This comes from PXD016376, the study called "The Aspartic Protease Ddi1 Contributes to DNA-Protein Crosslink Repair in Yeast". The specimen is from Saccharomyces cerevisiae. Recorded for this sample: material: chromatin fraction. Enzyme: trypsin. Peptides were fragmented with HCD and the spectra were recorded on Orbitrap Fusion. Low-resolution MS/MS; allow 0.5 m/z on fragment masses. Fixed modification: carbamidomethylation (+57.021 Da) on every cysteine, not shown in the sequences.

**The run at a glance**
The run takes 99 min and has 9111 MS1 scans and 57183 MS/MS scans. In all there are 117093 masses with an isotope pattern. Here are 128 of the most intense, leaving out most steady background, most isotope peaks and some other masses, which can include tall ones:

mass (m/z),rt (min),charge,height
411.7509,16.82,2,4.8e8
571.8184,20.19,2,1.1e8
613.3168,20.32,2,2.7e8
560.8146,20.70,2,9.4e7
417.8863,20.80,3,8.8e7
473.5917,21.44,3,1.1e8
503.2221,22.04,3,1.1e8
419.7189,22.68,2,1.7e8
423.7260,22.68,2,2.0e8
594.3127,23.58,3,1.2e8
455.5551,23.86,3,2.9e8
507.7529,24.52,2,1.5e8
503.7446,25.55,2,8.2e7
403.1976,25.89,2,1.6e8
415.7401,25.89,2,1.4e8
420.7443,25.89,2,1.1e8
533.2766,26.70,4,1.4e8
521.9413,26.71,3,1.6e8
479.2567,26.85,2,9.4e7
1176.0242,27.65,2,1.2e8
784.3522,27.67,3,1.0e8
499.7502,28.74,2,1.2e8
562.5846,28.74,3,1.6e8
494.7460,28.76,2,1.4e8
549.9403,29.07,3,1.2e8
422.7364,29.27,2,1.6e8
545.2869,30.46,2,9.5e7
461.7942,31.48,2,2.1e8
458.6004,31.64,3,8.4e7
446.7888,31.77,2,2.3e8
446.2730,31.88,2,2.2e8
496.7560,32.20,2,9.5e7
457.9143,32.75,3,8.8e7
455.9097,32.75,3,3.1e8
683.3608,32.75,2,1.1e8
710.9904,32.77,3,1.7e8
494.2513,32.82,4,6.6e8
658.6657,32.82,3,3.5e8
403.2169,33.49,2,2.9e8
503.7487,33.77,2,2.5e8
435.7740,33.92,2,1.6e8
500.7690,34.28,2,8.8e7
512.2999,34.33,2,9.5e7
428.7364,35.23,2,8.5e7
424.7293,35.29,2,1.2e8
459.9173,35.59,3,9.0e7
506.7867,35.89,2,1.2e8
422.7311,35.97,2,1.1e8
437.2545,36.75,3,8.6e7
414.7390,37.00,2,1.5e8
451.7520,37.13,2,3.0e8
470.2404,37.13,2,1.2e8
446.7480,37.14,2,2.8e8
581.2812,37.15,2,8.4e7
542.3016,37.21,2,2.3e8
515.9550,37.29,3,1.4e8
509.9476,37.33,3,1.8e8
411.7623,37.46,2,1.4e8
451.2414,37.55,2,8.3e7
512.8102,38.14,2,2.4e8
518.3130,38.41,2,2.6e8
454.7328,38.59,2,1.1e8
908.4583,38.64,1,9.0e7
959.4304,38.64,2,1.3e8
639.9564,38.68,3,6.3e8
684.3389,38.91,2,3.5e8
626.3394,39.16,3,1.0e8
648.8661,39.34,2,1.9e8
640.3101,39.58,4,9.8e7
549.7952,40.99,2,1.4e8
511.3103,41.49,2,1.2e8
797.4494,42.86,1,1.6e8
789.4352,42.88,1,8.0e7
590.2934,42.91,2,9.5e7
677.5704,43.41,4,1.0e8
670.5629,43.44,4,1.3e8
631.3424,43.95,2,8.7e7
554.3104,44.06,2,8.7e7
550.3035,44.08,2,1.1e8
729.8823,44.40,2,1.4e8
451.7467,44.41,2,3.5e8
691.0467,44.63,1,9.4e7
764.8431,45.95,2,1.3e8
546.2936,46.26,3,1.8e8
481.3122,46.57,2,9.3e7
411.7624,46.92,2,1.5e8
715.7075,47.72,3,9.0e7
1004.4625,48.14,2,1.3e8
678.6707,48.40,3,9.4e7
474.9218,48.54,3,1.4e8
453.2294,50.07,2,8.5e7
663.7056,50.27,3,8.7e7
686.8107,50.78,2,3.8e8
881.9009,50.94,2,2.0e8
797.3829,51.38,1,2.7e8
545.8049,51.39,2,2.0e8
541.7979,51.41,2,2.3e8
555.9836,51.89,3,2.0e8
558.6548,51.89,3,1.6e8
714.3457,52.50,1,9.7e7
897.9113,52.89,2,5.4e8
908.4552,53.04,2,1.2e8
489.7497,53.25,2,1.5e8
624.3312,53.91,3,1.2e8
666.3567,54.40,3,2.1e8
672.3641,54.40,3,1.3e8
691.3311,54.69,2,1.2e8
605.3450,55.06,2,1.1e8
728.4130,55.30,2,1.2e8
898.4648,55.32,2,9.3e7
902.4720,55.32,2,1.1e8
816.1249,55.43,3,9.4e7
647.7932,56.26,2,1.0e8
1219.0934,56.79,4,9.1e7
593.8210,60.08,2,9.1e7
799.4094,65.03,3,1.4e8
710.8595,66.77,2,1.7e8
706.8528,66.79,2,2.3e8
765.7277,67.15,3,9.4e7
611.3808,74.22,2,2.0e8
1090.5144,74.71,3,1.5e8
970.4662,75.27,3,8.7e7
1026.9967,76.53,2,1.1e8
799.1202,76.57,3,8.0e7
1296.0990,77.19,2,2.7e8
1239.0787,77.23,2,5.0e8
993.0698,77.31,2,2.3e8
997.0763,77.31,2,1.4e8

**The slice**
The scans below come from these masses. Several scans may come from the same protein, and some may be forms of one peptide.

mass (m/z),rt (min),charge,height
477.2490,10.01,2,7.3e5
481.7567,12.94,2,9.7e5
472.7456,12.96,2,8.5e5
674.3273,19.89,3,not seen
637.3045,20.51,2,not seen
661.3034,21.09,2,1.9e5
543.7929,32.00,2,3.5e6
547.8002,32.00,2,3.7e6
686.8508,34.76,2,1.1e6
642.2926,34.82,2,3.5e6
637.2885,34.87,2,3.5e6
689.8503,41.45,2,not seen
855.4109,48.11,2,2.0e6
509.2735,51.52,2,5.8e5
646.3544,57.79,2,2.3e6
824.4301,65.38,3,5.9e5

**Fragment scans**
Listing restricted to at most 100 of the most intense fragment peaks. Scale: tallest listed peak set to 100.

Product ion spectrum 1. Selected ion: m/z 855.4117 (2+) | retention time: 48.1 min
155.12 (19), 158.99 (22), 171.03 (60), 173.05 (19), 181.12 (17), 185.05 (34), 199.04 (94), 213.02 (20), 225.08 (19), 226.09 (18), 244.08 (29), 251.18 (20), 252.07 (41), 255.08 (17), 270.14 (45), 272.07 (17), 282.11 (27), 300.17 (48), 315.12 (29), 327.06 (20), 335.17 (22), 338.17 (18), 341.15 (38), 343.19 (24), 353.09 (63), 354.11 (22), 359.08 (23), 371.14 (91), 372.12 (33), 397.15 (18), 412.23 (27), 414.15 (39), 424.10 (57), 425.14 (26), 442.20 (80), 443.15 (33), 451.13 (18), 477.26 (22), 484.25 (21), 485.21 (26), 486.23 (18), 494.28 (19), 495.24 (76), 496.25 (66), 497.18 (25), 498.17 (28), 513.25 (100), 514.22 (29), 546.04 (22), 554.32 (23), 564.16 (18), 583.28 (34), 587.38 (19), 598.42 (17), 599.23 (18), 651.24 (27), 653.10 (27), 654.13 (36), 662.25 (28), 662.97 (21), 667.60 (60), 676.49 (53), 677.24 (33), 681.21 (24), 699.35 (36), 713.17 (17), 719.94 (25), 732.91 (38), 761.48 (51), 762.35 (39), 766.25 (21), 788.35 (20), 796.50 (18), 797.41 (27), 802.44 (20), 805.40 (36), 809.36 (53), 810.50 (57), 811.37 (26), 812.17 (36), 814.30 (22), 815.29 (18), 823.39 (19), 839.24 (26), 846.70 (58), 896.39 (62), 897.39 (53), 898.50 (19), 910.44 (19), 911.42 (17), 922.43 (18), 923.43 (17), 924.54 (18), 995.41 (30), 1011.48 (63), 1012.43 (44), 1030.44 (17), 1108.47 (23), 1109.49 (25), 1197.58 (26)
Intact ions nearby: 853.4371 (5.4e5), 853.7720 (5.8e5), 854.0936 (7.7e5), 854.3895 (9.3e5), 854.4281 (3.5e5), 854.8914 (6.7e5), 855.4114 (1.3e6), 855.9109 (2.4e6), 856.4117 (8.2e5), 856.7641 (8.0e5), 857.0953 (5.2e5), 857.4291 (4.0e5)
Ions assigned:
mz,ion
359.08,y4
583.28,y6 +SH
809.36,y8 +PE
896.39,y9 +S
1011.48,y10 +D
1197.58,y11 +W
599.23,y11++
199.04,b2 +TP
300.17,b3 +T
371.14,b4 +A
442.20,b5 +A
513.25,b6 +A
699.35,b7 +W
814.30,b8 +D
732.91,b14++
761.48,b15++ +G
341.15,y4-H2O
181.12,b2-H2O
282.11,b3-H2O
353.09,b4-H2O
424.10,b5-H2O
495.24,b6-H2O
681.21,b7-H2O
1109.49,b11-H2O
171.03,a2
272.07,a3
343.19,a4
485.21,a6
846.70,precursor-H2O++
158.99,imm W
354.11,b4-H2O isotope
372.12,b4 isotope
514.22,b6 isotope
1012.43,y10 isotope
Ranked matches:
1. TPTAAAWDSPESHIGVA (confident)
Protein: Cystathionine beta-synthase (CYS4, P32582)

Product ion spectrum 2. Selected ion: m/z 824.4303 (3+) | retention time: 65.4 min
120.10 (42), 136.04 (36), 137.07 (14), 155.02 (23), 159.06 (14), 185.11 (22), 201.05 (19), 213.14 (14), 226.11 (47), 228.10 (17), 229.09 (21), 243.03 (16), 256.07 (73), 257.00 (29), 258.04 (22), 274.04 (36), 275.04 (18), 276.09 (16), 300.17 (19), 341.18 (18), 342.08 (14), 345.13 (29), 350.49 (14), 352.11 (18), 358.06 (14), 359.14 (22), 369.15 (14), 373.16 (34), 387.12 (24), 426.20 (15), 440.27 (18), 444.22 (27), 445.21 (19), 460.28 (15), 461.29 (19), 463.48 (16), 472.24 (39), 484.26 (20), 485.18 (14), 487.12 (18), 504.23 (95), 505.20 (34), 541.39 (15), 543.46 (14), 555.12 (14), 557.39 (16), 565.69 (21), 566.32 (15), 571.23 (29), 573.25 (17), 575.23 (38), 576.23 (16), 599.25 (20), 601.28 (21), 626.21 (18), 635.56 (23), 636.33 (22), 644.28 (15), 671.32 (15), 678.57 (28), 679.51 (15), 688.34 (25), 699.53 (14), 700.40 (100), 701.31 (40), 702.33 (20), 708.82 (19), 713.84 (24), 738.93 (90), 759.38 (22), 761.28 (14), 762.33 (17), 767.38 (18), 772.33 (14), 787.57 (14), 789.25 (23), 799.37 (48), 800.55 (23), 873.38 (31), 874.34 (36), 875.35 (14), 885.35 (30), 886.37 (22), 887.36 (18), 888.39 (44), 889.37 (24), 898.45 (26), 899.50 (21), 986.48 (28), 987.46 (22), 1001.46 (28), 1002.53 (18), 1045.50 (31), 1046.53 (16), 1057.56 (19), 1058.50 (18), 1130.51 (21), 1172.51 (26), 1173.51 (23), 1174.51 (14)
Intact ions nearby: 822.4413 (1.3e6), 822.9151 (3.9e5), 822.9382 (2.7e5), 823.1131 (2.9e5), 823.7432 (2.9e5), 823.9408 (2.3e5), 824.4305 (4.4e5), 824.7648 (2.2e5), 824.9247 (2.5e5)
Ions assigned:
mz,ion
276.09,y2 +EK
504.23,y4 +PM
700.40,y6 +PV
799.37,y7 +V
898.45,y8 +V
1045.50,y9 +F
671.32,y13++
789.25,b6
888.39,b7 +V
1001.46,b8 +I
1130.51,b9 +E
601.28,b10++ +A
678.57,b12++ +PG
713.84,b13++ +A
787.57,b14++ +F
772.33,b6-NH3
761.28,a6
120.10,imm F
136.04,imm Y
505.20,y4 isotope
701.31,y6 isotope
800.55,y7 isotope
889.37,b7 isotope
1002.53,b8 isotope
1046.53,y9 isotope
Ranked matches:
1. YNFNHIVIEAPGAFVVPVPMEK (confident)
Protein: Chromatin structure-remodeling complex subunit RSC1 (RSC1, P53236)

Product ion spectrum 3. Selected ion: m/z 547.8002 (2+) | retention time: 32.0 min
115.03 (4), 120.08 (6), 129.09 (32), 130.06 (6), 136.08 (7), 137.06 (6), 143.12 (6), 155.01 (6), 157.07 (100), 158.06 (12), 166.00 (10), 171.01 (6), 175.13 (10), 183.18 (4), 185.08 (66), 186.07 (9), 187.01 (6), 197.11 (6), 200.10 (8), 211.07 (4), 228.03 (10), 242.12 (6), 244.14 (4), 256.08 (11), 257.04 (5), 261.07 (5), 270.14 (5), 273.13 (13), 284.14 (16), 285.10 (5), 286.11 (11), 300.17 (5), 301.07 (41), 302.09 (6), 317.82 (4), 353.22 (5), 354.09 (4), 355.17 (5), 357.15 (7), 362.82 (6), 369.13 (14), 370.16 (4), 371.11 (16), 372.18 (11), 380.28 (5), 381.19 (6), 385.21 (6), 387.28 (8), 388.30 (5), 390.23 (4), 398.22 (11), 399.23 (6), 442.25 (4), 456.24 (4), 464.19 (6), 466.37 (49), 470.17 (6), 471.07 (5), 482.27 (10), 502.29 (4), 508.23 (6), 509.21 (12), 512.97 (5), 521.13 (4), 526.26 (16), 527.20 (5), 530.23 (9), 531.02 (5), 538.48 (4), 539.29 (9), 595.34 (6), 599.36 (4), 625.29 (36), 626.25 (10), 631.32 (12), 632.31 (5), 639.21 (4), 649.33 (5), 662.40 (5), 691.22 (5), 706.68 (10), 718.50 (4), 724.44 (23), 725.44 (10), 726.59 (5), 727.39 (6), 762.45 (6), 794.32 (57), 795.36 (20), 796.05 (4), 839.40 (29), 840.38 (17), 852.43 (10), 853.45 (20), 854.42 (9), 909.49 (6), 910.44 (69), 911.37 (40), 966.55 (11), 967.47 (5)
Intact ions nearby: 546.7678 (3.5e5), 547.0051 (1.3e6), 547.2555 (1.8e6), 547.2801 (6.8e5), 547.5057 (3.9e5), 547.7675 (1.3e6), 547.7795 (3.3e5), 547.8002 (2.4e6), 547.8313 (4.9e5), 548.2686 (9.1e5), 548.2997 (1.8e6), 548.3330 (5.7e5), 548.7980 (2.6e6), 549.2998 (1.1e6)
Ions assigned:
mz,ion
155.01,y1 +K[+8.0142]
270.14,y2 +D
398.22,y3 +Q
526.26,y4 +Q
625.29,y5 +V
724.44,y6 +V
839.40,y7 +D
910.44,y8 +A
185.08,b2 +AL
256.08,b3 +A
371.11,b4 +D
470.17,b5 +V
381.19,y3-NH3
508.23,y4-H2O
509.21,y4-NH3
353.22,b4-H2O
157.07,a2
228.03,a3
442.25,a5
527.20,y4 isotope
626.25,y5 isotope
725.44,y6 isotope
840.38,y7 isotope
911.37,y8 isotope
Ranked matches:
1. ALADVVQQDK[+8.0142] (confident)
Protein: FACT complex subunit SPT16 (SPT16, P32558)

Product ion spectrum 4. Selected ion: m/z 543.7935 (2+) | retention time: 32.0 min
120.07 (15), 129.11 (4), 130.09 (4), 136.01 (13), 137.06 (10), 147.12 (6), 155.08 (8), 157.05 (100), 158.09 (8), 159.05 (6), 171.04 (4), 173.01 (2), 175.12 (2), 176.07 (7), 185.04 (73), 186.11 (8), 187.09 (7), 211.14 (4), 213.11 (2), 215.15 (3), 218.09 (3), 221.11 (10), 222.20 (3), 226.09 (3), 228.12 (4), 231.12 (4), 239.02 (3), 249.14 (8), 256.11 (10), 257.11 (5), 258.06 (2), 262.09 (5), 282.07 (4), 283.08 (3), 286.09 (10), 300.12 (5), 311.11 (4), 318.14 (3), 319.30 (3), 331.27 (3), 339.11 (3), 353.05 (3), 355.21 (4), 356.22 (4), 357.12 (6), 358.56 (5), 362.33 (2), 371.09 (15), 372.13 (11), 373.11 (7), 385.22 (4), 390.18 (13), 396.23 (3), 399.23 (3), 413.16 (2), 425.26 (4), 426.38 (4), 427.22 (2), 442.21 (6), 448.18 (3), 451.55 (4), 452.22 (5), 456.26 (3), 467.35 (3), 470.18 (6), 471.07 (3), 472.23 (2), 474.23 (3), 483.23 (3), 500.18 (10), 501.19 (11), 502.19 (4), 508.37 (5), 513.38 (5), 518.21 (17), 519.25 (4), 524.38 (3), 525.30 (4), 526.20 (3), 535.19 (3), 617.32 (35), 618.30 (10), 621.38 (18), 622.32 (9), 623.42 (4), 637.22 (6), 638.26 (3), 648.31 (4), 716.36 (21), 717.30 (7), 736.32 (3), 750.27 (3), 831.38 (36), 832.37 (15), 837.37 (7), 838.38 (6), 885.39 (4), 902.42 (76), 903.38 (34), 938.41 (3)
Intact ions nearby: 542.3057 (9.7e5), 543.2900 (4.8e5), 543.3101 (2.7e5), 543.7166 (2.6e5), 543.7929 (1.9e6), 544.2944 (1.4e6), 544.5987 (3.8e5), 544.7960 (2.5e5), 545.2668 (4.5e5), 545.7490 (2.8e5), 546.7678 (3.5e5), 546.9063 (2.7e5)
Relative to scan 3, this peptide measures about 8.01 Da lighter. The peaks in common include scan 3's b2, b3, b4 and b5. Moved by the same mass: scan 3's y1 to 147.12, y2 to 262.09, y3 to 390.18, y4 to 518.21, y5 to 617.32.
Ions assigned:
mz,ion
147.12,y1 +K
262.09,y2 +D
390.18,y3 +Q
518.21,y4 +Q
617.32,y5 +V
716.36,y6 +V
831.38,y7 +D
902.42,y8 +A
185.04,b2 +AL
256.11,b3 +A
371.09,b4 +D
470.18,b5 +V
129.11,y1-H2O
130.09,y1-NH3
500.18,y4-H2O
501.19,y4-NH3
885.39,y8-NH3
353.05,b4-H2O
452.22,b5-H2O
157.05,a2
228.12,a3
502.19,y4-NH3 isotope
519.25,y4 isotope
618.30,y5 isotope
717.30,y6 isotope
832.37,y7 isotope
903.38,y8 isotope
Ranked matches:
1. ALADVVQQDK (confident)
Protein: FACT complex subunit SPT16 (SPT16, P32558)

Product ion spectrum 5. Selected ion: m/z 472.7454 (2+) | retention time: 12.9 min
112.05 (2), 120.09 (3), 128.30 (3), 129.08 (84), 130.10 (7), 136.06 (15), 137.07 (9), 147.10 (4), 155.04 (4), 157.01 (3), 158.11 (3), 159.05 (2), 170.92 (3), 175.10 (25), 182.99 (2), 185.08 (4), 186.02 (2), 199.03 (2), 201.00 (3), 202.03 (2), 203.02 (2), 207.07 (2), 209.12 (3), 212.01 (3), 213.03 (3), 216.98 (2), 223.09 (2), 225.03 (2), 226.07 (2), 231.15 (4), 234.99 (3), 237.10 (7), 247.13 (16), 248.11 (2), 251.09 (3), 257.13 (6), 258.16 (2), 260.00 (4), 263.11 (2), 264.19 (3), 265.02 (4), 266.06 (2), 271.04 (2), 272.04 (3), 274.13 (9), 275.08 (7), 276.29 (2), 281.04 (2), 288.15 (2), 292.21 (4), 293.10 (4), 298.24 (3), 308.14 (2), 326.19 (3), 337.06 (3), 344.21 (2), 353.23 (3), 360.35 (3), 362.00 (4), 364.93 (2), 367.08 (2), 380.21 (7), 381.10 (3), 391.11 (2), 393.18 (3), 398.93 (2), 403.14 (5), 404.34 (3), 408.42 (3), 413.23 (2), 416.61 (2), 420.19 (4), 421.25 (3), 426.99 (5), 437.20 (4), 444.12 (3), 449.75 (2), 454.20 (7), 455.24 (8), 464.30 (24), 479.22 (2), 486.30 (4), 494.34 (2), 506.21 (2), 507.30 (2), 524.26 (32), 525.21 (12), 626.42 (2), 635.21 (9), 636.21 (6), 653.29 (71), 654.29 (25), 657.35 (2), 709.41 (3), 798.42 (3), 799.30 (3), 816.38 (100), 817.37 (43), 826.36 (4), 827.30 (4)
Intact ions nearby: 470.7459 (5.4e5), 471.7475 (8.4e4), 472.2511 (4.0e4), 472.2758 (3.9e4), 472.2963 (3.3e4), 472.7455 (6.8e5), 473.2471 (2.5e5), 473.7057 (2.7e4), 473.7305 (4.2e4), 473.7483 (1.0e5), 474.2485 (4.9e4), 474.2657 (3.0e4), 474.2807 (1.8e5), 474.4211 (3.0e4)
Ions assigned:
mz,ion
175.10,y1 +R
437.20,y3 +YV
524.26,y4 +S
653.29,y5 +E
816.38,y6 +Y
292.21,b2 +KY
158.11,y1-NH3
257.13,y2-NH3
420.19,y3-NH3
506.21,y4-H2O
635.21,y5-H2O
403.14,b3-H2O
264.19,a2
393.18,a3
274.13,y2 or b2-H2O
136.06,imm Y
525.21,y4 isotope
817.37,y6 isotope
Ranked matches:
1. KYESYVR (confident)
Protein: FACT complex subunit SPT16 (SPT16, P32558)

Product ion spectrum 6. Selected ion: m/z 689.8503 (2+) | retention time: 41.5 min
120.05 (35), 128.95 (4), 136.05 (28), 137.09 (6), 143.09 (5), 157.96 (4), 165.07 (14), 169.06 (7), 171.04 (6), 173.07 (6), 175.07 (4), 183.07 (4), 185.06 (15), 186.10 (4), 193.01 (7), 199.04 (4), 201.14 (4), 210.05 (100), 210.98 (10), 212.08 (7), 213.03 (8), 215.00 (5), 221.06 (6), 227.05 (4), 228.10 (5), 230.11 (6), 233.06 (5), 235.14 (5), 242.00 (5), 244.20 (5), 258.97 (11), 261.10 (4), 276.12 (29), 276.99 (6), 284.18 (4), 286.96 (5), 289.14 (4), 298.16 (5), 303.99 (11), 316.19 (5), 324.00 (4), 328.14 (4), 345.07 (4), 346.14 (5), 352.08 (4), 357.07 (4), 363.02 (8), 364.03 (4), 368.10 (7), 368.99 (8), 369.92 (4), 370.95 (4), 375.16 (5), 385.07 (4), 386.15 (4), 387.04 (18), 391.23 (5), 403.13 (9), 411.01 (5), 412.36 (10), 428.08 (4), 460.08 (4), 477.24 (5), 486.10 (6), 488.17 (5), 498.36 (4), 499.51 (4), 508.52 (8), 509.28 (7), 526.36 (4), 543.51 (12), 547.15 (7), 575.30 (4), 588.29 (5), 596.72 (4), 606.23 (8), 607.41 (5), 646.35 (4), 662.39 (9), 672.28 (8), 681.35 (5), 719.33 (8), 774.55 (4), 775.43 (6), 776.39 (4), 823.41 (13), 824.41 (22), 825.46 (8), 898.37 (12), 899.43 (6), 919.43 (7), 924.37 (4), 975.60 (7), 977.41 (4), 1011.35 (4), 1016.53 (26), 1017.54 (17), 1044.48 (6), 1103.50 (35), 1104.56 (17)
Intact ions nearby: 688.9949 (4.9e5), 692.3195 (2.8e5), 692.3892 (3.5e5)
Ions assigned:
mz,ion
175.07,y1 +R
477.24,y4 +QSS
606.23,y5 +E
719.33,y6 +L
919.43,y8 +SL
1016.53,y9 +P
1103.50,y10 +S
276.12,b2 +FQ
363.02,b3 +S
547.15,b5 +PS
244.20,y2-H2O
588.29,y5-H2O
258.97,b2-NH3
345.07,b3-H2O
346.14,b3-NH3
1017.54,y9 isotope
1104.56,y10 isotope
Ranked matches:
1. FQSPSLLEQSSR (confident)
Protein: Chromatin structure-remodeling complex subunit RSC1 (RSC1, P53236)

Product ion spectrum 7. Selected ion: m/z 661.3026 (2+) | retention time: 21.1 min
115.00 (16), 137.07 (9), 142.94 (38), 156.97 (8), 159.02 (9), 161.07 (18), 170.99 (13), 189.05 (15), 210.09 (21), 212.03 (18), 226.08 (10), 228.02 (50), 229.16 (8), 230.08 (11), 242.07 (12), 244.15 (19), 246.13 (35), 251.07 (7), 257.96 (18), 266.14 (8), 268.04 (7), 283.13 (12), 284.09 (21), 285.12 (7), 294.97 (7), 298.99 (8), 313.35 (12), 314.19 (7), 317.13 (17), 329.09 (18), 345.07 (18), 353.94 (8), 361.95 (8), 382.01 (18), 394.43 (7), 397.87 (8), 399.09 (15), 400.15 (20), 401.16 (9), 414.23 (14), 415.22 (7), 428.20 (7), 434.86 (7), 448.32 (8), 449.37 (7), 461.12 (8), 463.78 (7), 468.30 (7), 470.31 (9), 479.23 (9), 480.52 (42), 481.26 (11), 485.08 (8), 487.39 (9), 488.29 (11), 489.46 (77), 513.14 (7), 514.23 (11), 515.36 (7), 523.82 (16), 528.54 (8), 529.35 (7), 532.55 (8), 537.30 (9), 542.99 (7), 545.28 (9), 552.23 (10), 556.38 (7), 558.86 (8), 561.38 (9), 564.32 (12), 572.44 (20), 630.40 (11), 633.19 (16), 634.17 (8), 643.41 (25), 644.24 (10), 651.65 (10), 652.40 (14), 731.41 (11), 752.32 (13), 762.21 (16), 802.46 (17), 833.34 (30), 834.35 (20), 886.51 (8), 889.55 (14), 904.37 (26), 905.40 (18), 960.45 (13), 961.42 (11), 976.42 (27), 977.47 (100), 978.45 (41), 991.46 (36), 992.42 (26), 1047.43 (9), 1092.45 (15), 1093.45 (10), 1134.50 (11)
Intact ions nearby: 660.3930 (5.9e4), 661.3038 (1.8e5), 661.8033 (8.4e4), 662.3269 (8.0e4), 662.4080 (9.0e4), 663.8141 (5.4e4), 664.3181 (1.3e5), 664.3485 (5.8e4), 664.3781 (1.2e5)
Ions assigned:
mz,ion
284.09,y2 +EK[+8.0142]
399.09,y3 +D
470.31,y4 +A
633.19,y5 +Y
762.21,y6 +E
833.34,y7 +A
904.37,y8 +A
991.46,y9 +S
1092.45,y10 +T
142.94,b2 +AA
230.08,b3 +S
137.07,y1-H2O
266.14,y2-H2O
212.03,b3-H2O
400.15,b5-H2O
115.00,a2
461.12,a6
652.40,precursor-H2O++
634.17,y5 isotope
992.42,y9 isotope
1093.45,y10 isotope
Ranked matches:
1. AASTSAAEYADEK[+8.0142] (confident)
Protein: Probable zinc transporter MSC2 (MSC2, Q03455)

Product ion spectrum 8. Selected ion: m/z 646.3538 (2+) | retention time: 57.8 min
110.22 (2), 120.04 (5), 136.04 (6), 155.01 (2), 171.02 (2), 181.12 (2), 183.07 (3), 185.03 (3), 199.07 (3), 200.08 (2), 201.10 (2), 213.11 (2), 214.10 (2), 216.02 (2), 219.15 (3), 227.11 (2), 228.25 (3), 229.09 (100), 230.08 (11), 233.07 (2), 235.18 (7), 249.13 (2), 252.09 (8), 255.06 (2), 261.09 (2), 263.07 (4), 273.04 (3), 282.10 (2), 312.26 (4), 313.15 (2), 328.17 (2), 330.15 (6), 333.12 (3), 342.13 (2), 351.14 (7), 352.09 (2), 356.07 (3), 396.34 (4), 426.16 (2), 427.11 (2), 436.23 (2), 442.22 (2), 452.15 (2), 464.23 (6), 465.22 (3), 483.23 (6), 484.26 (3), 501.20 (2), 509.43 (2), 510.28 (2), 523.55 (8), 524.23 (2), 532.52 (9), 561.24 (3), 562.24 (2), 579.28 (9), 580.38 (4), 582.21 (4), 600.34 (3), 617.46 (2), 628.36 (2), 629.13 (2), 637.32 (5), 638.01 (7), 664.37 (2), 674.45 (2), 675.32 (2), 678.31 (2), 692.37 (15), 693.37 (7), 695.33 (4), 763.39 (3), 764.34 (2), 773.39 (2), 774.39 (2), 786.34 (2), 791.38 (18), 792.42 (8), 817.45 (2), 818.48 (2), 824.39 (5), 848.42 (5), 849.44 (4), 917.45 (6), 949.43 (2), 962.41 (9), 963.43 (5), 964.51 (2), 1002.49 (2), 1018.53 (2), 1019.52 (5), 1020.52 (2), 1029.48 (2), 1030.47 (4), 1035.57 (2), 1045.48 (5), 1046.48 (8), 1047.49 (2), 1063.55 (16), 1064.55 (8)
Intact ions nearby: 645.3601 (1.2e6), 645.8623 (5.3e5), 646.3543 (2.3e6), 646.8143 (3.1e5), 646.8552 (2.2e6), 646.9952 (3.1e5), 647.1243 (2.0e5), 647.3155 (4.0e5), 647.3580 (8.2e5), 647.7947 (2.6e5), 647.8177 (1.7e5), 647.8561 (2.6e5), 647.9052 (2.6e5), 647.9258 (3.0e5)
Ions assigned:
mz,ion
229.09,y2 +PL
330.15,y3 +T
600.34,y6 +VGN
252.09,b2 +HN
351.14,b3 +V
464.23,b4 +I
579.28,b5 +D
692.37,b6 +L
791.38,b7 +V
848.42,b8 +G
962.41,b9 +N
1063.55,b10 +T
532.52,b10++
312.26,y3-H2O
426.16,y4-H2O
483.23,y5-H2O
582.21,y6-H2O
695.33,y7-H2O
235.18,b2-NH3
333.12,b3-H2O
561.24,b5-H2O
774.39,b7-NH3
1045.48,b10-H2O
1046.48,b10-NH3
664.37,a6
763.39,a7
352.09,b3 isotope
580.38,b5 isotope
693.37,b6 isotope
792.42,b7 isotope
849.44,b8 isotope
963.43,b9 isotope
1047.49,b10-NH3 isotope
1064.55,b10 isotope
Ranked matches:
1. HNVIDLVGNTPL (confident)
Protein: Cystathionine beta-synthase (CYS4, P32582)

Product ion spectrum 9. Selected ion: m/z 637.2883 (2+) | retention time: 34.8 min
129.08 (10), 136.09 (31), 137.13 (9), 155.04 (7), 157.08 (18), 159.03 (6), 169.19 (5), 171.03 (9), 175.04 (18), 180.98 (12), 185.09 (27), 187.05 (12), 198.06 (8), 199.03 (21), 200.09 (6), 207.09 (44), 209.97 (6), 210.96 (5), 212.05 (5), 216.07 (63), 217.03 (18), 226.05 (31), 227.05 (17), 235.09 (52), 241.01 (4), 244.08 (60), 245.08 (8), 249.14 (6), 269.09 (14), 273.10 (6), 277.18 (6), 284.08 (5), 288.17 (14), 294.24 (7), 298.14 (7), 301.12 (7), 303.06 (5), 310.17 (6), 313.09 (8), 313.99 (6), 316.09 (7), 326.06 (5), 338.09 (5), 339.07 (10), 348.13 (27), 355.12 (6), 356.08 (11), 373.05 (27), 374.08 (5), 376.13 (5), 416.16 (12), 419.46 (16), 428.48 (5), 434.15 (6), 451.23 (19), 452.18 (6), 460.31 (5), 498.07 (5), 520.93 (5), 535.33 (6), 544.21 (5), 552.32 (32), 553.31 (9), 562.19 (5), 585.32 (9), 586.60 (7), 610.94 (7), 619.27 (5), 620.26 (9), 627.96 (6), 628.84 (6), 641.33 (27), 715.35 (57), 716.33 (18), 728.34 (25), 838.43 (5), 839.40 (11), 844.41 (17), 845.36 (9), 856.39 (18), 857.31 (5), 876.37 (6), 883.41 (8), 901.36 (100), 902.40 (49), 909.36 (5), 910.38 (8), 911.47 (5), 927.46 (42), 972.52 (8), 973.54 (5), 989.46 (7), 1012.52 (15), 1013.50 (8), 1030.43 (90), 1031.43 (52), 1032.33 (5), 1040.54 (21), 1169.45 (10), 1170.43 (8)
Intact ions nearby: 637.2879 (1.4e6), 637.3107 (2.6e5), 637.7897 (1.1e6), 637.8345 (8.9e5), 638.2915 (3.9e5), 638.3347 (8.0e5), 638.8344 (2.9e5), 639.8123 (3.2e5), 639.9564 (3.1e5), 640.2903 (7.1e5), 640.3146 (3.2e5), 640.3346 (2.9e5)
Ions assigned:
mz,ion
175.04,y1 +R
288.17,y2 +L
451.23,y3 +Y
552.32,y4 +T
715.35,y5 +Y
844.41,y6 +E
901.36,y7 +G
1030.43,y8 +E
244.08,b2 +NE
373.05,b3 +E
157.08,y1-H2O
434.15,y3-NH3
535.33,y4-NH3
883.41,y7-H2O
1012.52,y8-H2O
226.05,b2-H2O
355.12,b3-H2O
356.08,b3-NH3
216.07,a2
136.09,imm Y
374.08,b3 isotope
452.18,y3 isotope
553.31,y4 isotope
716.33,y5 isotope
845.36,y6 isotope
902.40,y7 isotope
1031.43,y8 isotope
Ranked matches:
1. NEEGEYTYLR (confident)
Protein: FACT complex subunit SPT16 (SPT16, P32558)

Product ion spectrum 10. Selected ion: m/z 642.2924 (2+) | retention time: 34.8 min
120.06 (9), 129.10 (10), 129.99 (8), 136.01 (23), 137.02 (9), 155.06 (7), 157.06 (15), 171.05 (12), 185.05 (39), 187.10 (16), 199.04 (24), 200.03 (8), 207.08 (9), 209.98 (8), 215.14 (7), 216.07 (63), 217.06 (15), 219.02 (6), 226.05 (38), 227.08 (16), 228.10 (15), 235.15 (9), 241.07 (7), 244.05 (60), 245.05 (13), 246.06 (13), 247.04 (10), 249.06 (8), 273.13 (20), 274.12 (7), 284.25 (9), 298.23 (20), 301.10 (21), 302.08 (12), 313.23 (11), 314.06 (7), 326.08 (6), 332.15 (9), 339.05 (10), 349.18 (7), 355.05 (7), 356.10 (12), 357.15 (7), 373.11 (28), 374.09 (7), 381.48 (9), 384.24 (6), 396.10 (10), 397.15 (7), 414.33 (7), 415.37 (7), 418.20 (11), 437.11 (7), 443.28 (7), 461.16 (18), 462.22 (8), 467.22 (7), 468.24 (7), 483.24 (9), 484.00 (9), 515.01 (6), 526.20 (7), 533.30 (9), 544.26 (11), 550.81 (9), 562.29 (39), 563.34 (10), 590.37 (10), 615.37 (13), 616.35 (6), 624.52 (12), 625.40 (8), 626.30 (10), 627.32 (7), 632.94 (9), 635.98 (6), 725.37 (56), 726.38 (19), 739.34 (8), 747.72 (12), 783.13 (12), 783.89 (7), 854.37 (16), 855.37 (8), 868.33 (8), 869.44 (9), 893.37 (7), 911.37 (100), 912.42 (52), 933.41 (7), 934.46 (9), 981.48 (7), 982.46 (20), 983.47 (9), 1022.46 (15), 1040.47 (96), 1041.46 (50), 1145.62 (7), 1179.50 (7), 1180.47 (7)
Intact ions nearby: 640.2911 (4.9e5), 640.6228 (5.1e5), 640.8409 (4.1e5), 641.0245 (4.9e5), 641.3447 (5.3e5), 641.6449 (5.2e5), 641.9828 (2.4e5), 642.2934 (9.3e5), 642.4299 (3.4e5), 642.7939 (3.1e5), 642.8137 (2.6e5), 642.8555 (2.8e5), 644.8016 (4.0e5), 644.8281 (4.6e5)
Against scan 9, this peptide measures about 10.01 Da heavier. Shared peaks include scan 9's b2 and b3. Moved by the same mass: that scan's y1 to 185.05, y2 to 298.23, y3 to 461.16, y4 to 562.29, y5 to 725.37.
Ions assigned:
mz,ion
185.05,y1 +R[+10.0083]
298.23,y2 +L
461.16,y3 +Y
562.29,y4 +T
725.37,y5 +Y
854.37,y6 +E
911.37,y7 +G
1040.47,y8 +E
244.05,b2 +NE
373.11,b3 +E
443.28,y3-H2O
544.26,y4-H2O
893.37,y7-H2O
1022.46,y8-H2O
226.05,b2-H2O
355.05,b3-H2O
356.10,b3-NH3
216.07,a2
136.01,imm Y
374.09,b3 isotope
462.22,y3 isotope
563.34,y4 isotope
726.38,y5 isotope
855.37,y6 isotope
912.42,y7 isotope
1041.46,y8 isotope
Ranked matches:
1. NEEGEYTYLR[+10.0083] (confident)
Protein: FACT complex subunit SPT16 (SPT16, P32558)

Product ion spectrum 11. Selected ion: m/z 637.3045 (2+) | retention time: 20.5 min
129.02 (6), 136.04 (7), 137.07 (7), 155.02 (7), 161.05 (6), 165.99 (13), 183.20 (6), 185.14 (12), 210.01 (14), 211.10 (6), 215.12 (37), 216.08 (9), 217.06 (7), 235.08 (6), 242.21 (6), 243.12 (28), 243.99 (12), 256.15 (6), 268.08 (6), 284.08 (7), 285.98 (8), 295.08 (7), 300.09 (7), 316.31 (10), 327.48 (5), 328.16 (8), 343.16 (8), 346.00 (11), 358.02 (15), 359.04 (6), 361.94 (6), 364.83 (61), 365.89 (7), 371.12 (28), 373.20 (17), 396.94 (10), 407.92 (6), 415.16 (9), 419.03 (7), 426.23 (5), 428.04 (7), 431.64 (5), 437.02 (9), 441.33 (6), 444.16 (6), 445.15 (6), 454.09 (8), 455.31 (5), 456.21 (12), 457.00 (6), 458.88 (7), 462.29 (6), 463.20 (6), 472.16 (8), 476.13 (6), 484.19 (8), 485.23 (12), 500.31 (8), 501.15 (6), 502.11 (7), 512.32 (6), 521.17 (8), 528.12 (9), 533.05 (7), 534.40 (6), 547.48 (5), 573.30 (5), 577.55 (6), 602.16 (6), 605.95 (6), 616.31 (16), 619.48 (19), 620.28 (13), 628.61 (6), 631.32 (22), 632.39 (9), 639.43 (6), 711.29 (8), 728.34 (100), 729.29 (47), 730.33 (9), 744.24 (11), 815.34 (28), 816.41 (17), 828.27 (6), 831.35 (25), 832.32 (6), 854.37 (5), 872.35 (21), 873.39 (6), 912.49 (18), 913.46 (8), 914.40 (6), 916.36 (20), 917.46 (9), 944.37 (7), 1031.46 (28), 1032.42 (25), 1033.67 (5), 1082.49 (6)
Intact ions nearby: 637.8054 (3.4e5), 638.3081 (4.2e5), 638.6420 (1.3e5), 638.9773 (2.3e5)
Ions assigned:
mz,ion
631.32,y6
316.31,y6++
728.34,y7 +P
364.83,y7++
815.34,y8 +S
916.36,y9 +T
1031.46,y10 +D
243.12,b2 +IE
358.02,b3 +D
711.29,y7-NH3
528.12,b5-H2O
1082.49,b11-NH3
215.12,a2
632.39,y6 isotope
729.29,y7 isotope
816.41,y8 isotope
917.46,y9 isotope
Ranked matches:
1. IEDTSPPSANSR (confident)
Protein: Ino eighty subunit 4 (IES4, Q08561)

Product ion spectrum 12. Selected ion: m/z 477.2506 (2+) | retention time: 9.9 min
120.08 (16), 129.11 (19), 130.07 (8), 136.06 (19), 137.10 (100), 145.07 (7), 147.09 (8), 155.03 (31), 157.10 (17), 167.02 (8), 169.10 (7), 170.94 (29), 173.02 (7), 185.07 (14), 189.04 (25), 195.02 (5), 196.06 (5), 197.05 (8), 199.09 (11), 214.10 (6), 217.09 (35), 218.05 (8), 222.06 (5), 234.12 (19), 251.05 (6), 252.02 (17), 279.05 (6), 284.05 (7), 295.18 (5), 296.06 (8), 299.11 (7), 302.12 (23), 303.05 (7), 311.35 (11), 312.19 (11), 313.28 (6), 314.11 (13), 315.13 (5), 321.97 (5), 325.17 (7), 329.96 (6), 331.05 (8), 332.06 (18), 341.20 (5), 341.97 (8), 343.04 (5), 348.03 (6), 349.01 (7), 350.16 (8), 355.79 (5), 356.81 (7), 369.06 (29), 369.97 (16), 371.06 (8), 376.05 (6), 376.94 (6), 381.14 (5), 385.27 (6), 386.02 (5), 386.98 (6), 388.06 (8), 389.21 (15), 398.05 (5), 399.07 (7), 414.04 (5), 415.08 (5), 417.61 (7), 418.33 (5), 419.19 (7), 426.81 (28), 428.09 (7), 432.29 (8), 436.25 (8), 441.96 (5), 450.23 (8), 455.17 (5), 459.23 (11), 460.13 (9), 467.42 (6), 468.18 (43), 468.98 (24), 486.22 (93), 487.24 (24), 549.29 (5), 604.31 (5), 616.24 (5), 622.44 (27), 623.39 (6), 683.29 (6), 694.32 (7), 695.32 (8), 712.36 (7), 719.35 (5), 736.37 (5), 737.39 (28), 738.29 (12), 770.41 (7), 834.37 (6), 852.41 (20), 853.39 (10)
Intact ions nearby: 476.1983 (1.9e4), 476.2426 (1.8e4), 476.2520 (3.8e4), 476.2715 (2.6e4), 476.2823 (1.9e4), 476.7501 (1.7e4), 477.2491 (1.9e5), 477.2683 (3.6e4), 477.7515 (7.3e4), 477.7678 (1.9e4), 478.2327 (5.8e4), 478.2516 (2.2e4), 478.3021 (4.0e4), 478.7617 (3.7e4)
Ions assigned:
mz,ion
155.03,y1 +K[+8.0142]
302.12,y2 +F
389.21,y3 +S
486.22,y4 +P
622.44,y5 +K[+8.0142]
737.39,y6 +D
852.41,y7 +D
426.81,y7++
217.09,b2 +TD
332.06,b3 +D
137.10,y1-H2O
604.31,y5-H2O
719.35,y6-H2O
834.37,y7-H2O
199.09,b2-H2O
314.11,b3-H2O
450.23,b4-H2O
189.04,a2
120.08,imm F
487.24,y4 isotope
623.39,y5 isotope
738.29,y6 isotope
853.39,y7 isotope
Ranked matches:
1. TDDK[+8.0142]PSFK[+8.0142] (confident)
Protein: Cystathionine beta-synthase (CYS4, P32582)

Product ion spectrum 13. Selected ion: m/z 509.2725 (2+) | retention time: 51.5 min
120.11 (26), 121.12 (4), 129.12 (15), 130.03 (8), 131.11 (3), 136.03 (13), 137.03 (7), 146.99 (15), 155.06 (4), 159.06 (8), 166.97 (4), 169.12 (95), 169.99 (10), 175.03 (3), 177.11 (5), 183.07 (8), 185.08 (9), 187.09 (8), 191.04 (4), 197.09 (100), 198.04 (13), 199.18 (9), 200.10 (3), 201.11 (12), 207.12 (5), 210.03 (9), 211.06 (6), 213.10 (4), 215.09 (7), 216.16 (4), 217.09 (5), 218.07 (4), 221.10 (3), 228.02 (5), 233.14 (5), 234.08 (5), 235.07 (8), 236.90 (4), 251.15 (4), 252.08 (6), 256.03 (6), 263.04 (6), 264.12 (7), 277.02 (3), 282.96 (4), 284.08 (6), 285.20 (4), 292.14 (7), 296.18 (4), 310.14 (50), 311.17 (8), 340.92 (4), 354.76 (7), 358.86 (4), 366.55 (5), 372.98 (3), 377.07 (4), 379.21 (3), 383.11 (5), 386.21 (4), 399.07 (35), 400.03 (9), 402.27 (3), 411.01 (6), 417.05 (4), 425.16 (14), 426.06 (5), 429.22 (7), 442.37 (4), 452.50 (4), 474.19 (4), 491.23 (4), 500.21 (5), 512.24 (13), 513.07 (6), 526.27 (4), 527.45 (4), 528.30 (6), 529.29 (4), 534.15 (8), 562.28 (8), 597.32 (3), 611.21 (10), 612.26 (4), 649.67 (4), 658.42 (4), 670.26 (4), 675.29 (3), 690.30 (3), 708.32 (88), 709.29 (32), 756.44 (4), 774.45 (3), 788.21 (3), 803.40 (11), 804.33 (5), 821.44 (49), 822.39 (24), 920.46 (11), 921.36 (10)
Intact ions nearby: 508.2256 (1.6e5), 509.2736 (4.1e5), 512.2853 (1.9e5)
Ions assigned:
mz,ion
146.99,y1 +K
425.16,y3 +DY
611.21,y4 +W
708.32,y5 +P
821.44,y6 +L
920.46,y7 +V
197.09,b2 +PV
129.12,y1-H2O
803.40,y6-H2O
169.12,a2
310.14,y2 or b3
136.03,imm Y
159.06,imm W
426.06,y3 isotope
612.26,y4 isotope
709.29,y5 isotope
822.39,y6 isotope
Ranked matches:
1. PVLPWDYK (confident)
Protein: Ino eighty subunit 4 (IES4, Q08561)

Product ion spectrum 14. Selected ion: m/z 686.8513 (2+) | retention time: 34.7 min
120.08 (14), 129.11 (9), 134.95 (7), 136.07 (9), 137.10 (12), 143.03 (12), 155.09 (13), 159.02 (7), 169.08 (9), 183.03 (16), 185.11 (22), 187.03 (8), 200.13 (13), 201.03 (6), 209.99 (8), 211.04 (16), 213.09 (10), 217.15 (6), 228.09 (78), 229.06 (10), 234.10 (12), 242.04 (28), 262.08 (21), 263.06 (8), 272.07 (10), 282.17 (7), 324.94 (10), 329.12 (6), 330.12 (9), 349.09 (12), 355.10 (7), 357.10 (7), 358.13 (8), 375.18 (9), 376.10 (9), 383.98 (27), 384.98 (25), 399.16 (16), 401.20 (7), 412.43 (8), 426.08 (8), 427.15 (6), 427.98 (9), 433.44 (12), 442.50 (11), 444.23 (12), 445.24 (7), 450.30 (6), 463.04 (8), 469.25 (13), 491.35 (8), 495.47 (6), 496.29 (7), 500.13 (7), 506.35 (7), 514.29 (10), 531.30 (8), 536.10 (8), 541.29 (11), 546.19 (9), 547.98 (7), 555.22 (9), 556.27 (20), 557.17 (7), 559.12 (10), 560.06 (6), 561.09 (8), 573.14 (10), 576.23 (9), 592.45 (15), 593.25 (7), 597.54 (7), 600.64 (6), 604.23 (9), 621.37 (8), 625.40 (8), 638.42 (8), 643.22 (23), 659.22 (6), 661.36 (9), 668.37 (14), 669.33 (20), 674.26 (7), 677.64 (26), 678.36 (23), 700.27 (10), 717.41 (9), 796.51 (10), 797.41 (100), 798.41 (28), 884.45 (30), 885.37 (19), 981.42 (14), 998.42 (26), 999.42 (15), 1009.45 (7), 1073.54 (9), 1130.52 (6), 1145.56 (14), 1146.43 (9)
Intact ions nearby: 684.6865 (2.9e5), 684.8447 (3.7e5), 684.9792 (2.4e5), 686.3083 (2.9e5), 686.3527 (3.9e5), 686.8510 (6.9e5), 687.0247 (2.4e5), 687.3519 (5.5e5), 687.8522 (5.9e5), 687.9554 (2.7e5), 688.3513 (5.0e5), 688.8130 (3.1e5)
Ions assigned:
mz,ion
155.09,y1 +K[+8.0142]
242.04,y2 +S
355.10,y3 +I
469.25,y5 +GG
556.27,y6 +S
643.22,y7 +S
700.27,y8 +G
797.41,y9 +P
399.16,y9++
884.45,y10 +S
998.42,y11 +N
1145.56,y12 +F
228.09,b2 +LN
375.18,b3 +F
576.23,b5 +NS
137.10,y1-H2O
625.40,y7-H2O
981.42,y11-NH3
209.99,b2-H2O
211.04,b2-NH3
357.10,b3-H2O
358.13,b3-NH3
559.12,b5-NH3
200.13,a2
120.08,imm F
557.17,y6 isotope
798.41,y9 isotope
885.37,y10 isotope
999.42,y11 isotope
1146.43,y12 isotope
Ranked matches:
1. LNFNSPGSSGGISK[+8.0142] (confident)
Protein: FACT complex subunit SPT16 (SPT16, P32558)

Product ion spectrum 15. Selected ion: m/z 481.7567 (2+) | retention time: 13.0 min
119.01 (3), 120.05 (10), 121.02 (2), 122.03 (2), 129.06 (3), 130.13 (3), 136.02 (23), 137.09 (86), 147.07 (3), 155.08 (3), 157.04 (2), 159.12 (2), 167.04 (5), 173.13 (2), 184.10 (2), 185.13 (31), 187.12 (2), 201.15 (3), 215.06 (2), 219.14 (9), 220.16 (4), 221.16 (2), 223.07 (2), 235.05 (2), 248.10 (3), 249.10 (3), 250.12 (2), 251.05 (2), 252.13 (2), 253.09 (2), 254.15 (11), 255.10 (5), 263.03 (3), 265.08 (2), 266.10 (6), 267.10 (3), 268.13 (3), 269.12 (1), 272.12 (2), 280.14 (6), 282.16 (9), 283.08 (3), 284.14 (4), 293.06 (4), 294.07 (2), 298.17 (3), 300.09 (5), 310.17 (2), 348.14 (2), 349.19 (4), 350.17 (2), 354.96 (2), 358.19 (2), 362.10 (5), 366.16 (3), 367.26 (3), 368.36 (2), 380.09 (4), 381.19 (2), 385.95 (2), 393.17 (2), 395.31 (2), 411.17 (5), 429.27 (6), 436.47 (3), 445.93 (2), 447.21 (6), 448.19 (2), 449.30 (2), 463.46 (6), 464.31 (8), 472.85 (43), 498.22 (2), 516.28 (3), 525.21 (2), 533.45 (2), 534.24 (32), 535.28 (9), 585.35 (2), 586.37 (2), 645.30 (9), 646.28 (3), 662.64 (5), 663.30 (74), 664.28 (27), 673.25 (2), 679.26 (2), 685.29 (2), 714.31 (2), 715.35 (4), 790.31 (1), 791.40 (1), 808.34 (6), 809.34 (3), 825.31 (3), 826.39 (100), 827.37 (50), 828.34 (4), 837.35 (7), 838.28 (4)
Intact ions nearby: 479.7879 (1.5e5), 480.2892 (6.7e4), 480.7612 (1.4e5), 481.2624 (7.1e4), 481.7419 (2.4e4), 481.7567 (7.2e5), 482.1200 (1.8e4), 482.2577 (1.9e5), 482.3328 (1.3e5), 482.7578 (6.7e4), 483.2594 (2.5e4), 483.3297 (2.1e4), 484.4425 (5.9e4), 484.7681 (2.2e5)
Ions assigned:
mz,ion
185.13,y1 +R[+10.0083]
284.14,y2 +V
447.21,y3 +Y
534.24,y4 +S
663.30,y5 +E
826.39,y6 +Y
300.09,b2 +K[+8.0142]Y
167.04,y1-H2O
645.30,y5-H2O
808.34,y6-H2O
282.16,b2-H2O
411.17,b3-H2O
272.12,a2
472.85,precursor-H2O++
136.02,imm Y
448.19,y3 isotope
535.28,y4 isotope
664.28,y5 isotope
827.37,y6 isotope
Ranked matches:
1. K[+8.0142]YESYVR[+10.0083] (confident)
Protein: FACT complex subunit SPT16 (SPT16, P32558)

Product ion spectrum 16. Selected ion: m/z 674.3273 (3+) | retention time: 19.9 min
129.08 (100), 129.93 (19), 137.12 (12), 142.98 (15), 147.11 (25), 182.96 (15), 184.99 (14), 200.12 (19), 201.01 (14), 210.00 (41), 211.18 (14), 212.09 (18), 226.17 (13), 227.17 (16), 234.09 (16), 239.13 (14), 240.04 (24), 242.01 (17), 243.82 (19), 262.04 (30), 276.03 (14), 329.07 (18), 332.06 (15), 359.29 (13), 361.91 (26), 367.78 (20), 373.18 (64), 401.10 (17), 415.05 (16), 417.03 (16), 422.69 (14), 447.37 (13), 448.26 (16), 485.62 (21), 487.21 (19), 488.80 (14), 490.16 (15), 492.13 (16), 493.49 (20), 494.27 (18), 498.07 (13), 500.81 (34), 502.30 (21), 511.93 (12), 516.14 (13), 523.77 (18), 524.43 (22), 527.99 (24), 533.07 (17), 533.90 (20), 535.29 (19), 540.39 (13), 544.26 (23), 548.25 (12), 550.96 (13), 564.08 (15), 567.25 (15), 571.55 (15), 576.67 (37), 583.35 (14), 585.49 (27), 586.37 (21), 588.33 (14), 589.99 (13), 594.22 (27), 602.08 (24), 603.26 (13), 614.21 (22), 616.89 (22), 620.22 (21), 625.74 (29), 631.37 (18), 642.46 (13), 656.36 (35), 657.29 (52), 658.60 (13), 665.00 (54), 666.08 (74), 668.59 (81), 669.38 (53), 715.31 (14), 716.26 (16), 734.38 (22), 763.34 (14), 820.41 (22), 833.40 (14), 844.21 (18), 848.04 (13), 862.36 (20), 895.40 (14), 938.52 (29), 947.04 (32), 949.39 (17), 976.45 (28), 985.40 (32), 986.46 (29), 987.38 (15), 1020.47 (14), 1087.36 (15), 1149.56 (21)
Ions assigned:
mz,ion
147.11,y1 +K
262.04,y2 +D
492.13,y4 +TE
620.22,y5 +K
734.38,y6 +N
833.40,y7 +V
947.04,y16++
602.08,b5
715.31,b6 +I
844.21,b7 +E
422.69,b7++
1087.36,b9 +NE
129.08,y1-H2O
212.09,b2-H2O
544.26,b9++ or b14+++
668.59,precursor-H2O+++
Ranked matches:
1. KTENEIENETVNKTEDK (confident)
Protein: Conserved oligomeric Golgi complex subunit 8 (COG8, Q04632)

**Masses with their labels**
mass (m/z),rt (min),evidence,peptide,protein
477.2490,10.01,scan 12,TDDK[+8.0142]PSFK[+8.0142],CYS4
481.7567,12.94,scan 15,K[+8.0142]YESYVR[+10.0083],SPT16
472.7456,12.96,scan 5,KYESYVR,SPT16
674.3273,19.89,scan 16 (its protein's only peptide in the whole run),KTENEIENETVNKTEDK,COG8 (rests on one peptide)
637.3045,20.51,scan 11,IEDTSPPSANSR,IES4
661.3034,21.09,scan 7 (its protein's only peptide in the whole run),AASTSAAEYADEK[+8.0142],MSC2 (rests on one peptide)
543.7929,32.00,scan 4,ALADVVQQDK,SPT16
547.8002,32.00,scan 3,ALADVVQQDK[+8.0142],SPT16
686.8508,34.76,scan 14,LNFNSPGSSGGISK[+8.0142],SPT16
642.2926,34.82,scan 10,NEEGEYTYLR[+10.0083],SPT16
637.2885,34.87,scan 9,NEEGEYTYLR,SPT16
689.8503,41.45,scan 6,FQSPSLLEQSSR,RSC1
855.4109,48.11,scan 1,TPTAAAWDSPESHIGVA,CYS4
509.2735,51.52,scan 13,PVLPWDYK,IES4
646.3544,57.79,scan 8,HNVIDLVGNTPL,CYS4
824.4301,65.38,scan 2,YNFNHIVIEAPGAFVVPVPMEK,RSC1

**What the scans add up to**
- Scans 1, 8 and 12: 3 peptides of Cystathionine beta-synthase (CYS4, P32582). These scans cover residues 12-23, 126-142 and 266-273 of its 507 residues.
- Scans 2 and 6: 2 peptides of Chromatin structure-remodeling complex subunit RSC1 (RSC1, P53236). These scans cover residues 668-679 and 720-741 of its 928 residues.
- Scans 3, 4, 5, 9, 10, 14 and 15: 4 peptides of FACT complex subunit SPT16 (SPT16, P32558). These scans cover residues 534-540, 584-607 and 659-668 of its 1035 residues.
- Scans 11 and 13: 2 peptides of Ino eighty subunit 4 (IES4, Q08561). These scans cover residues 21-32 and 37-44 of its 116 residues.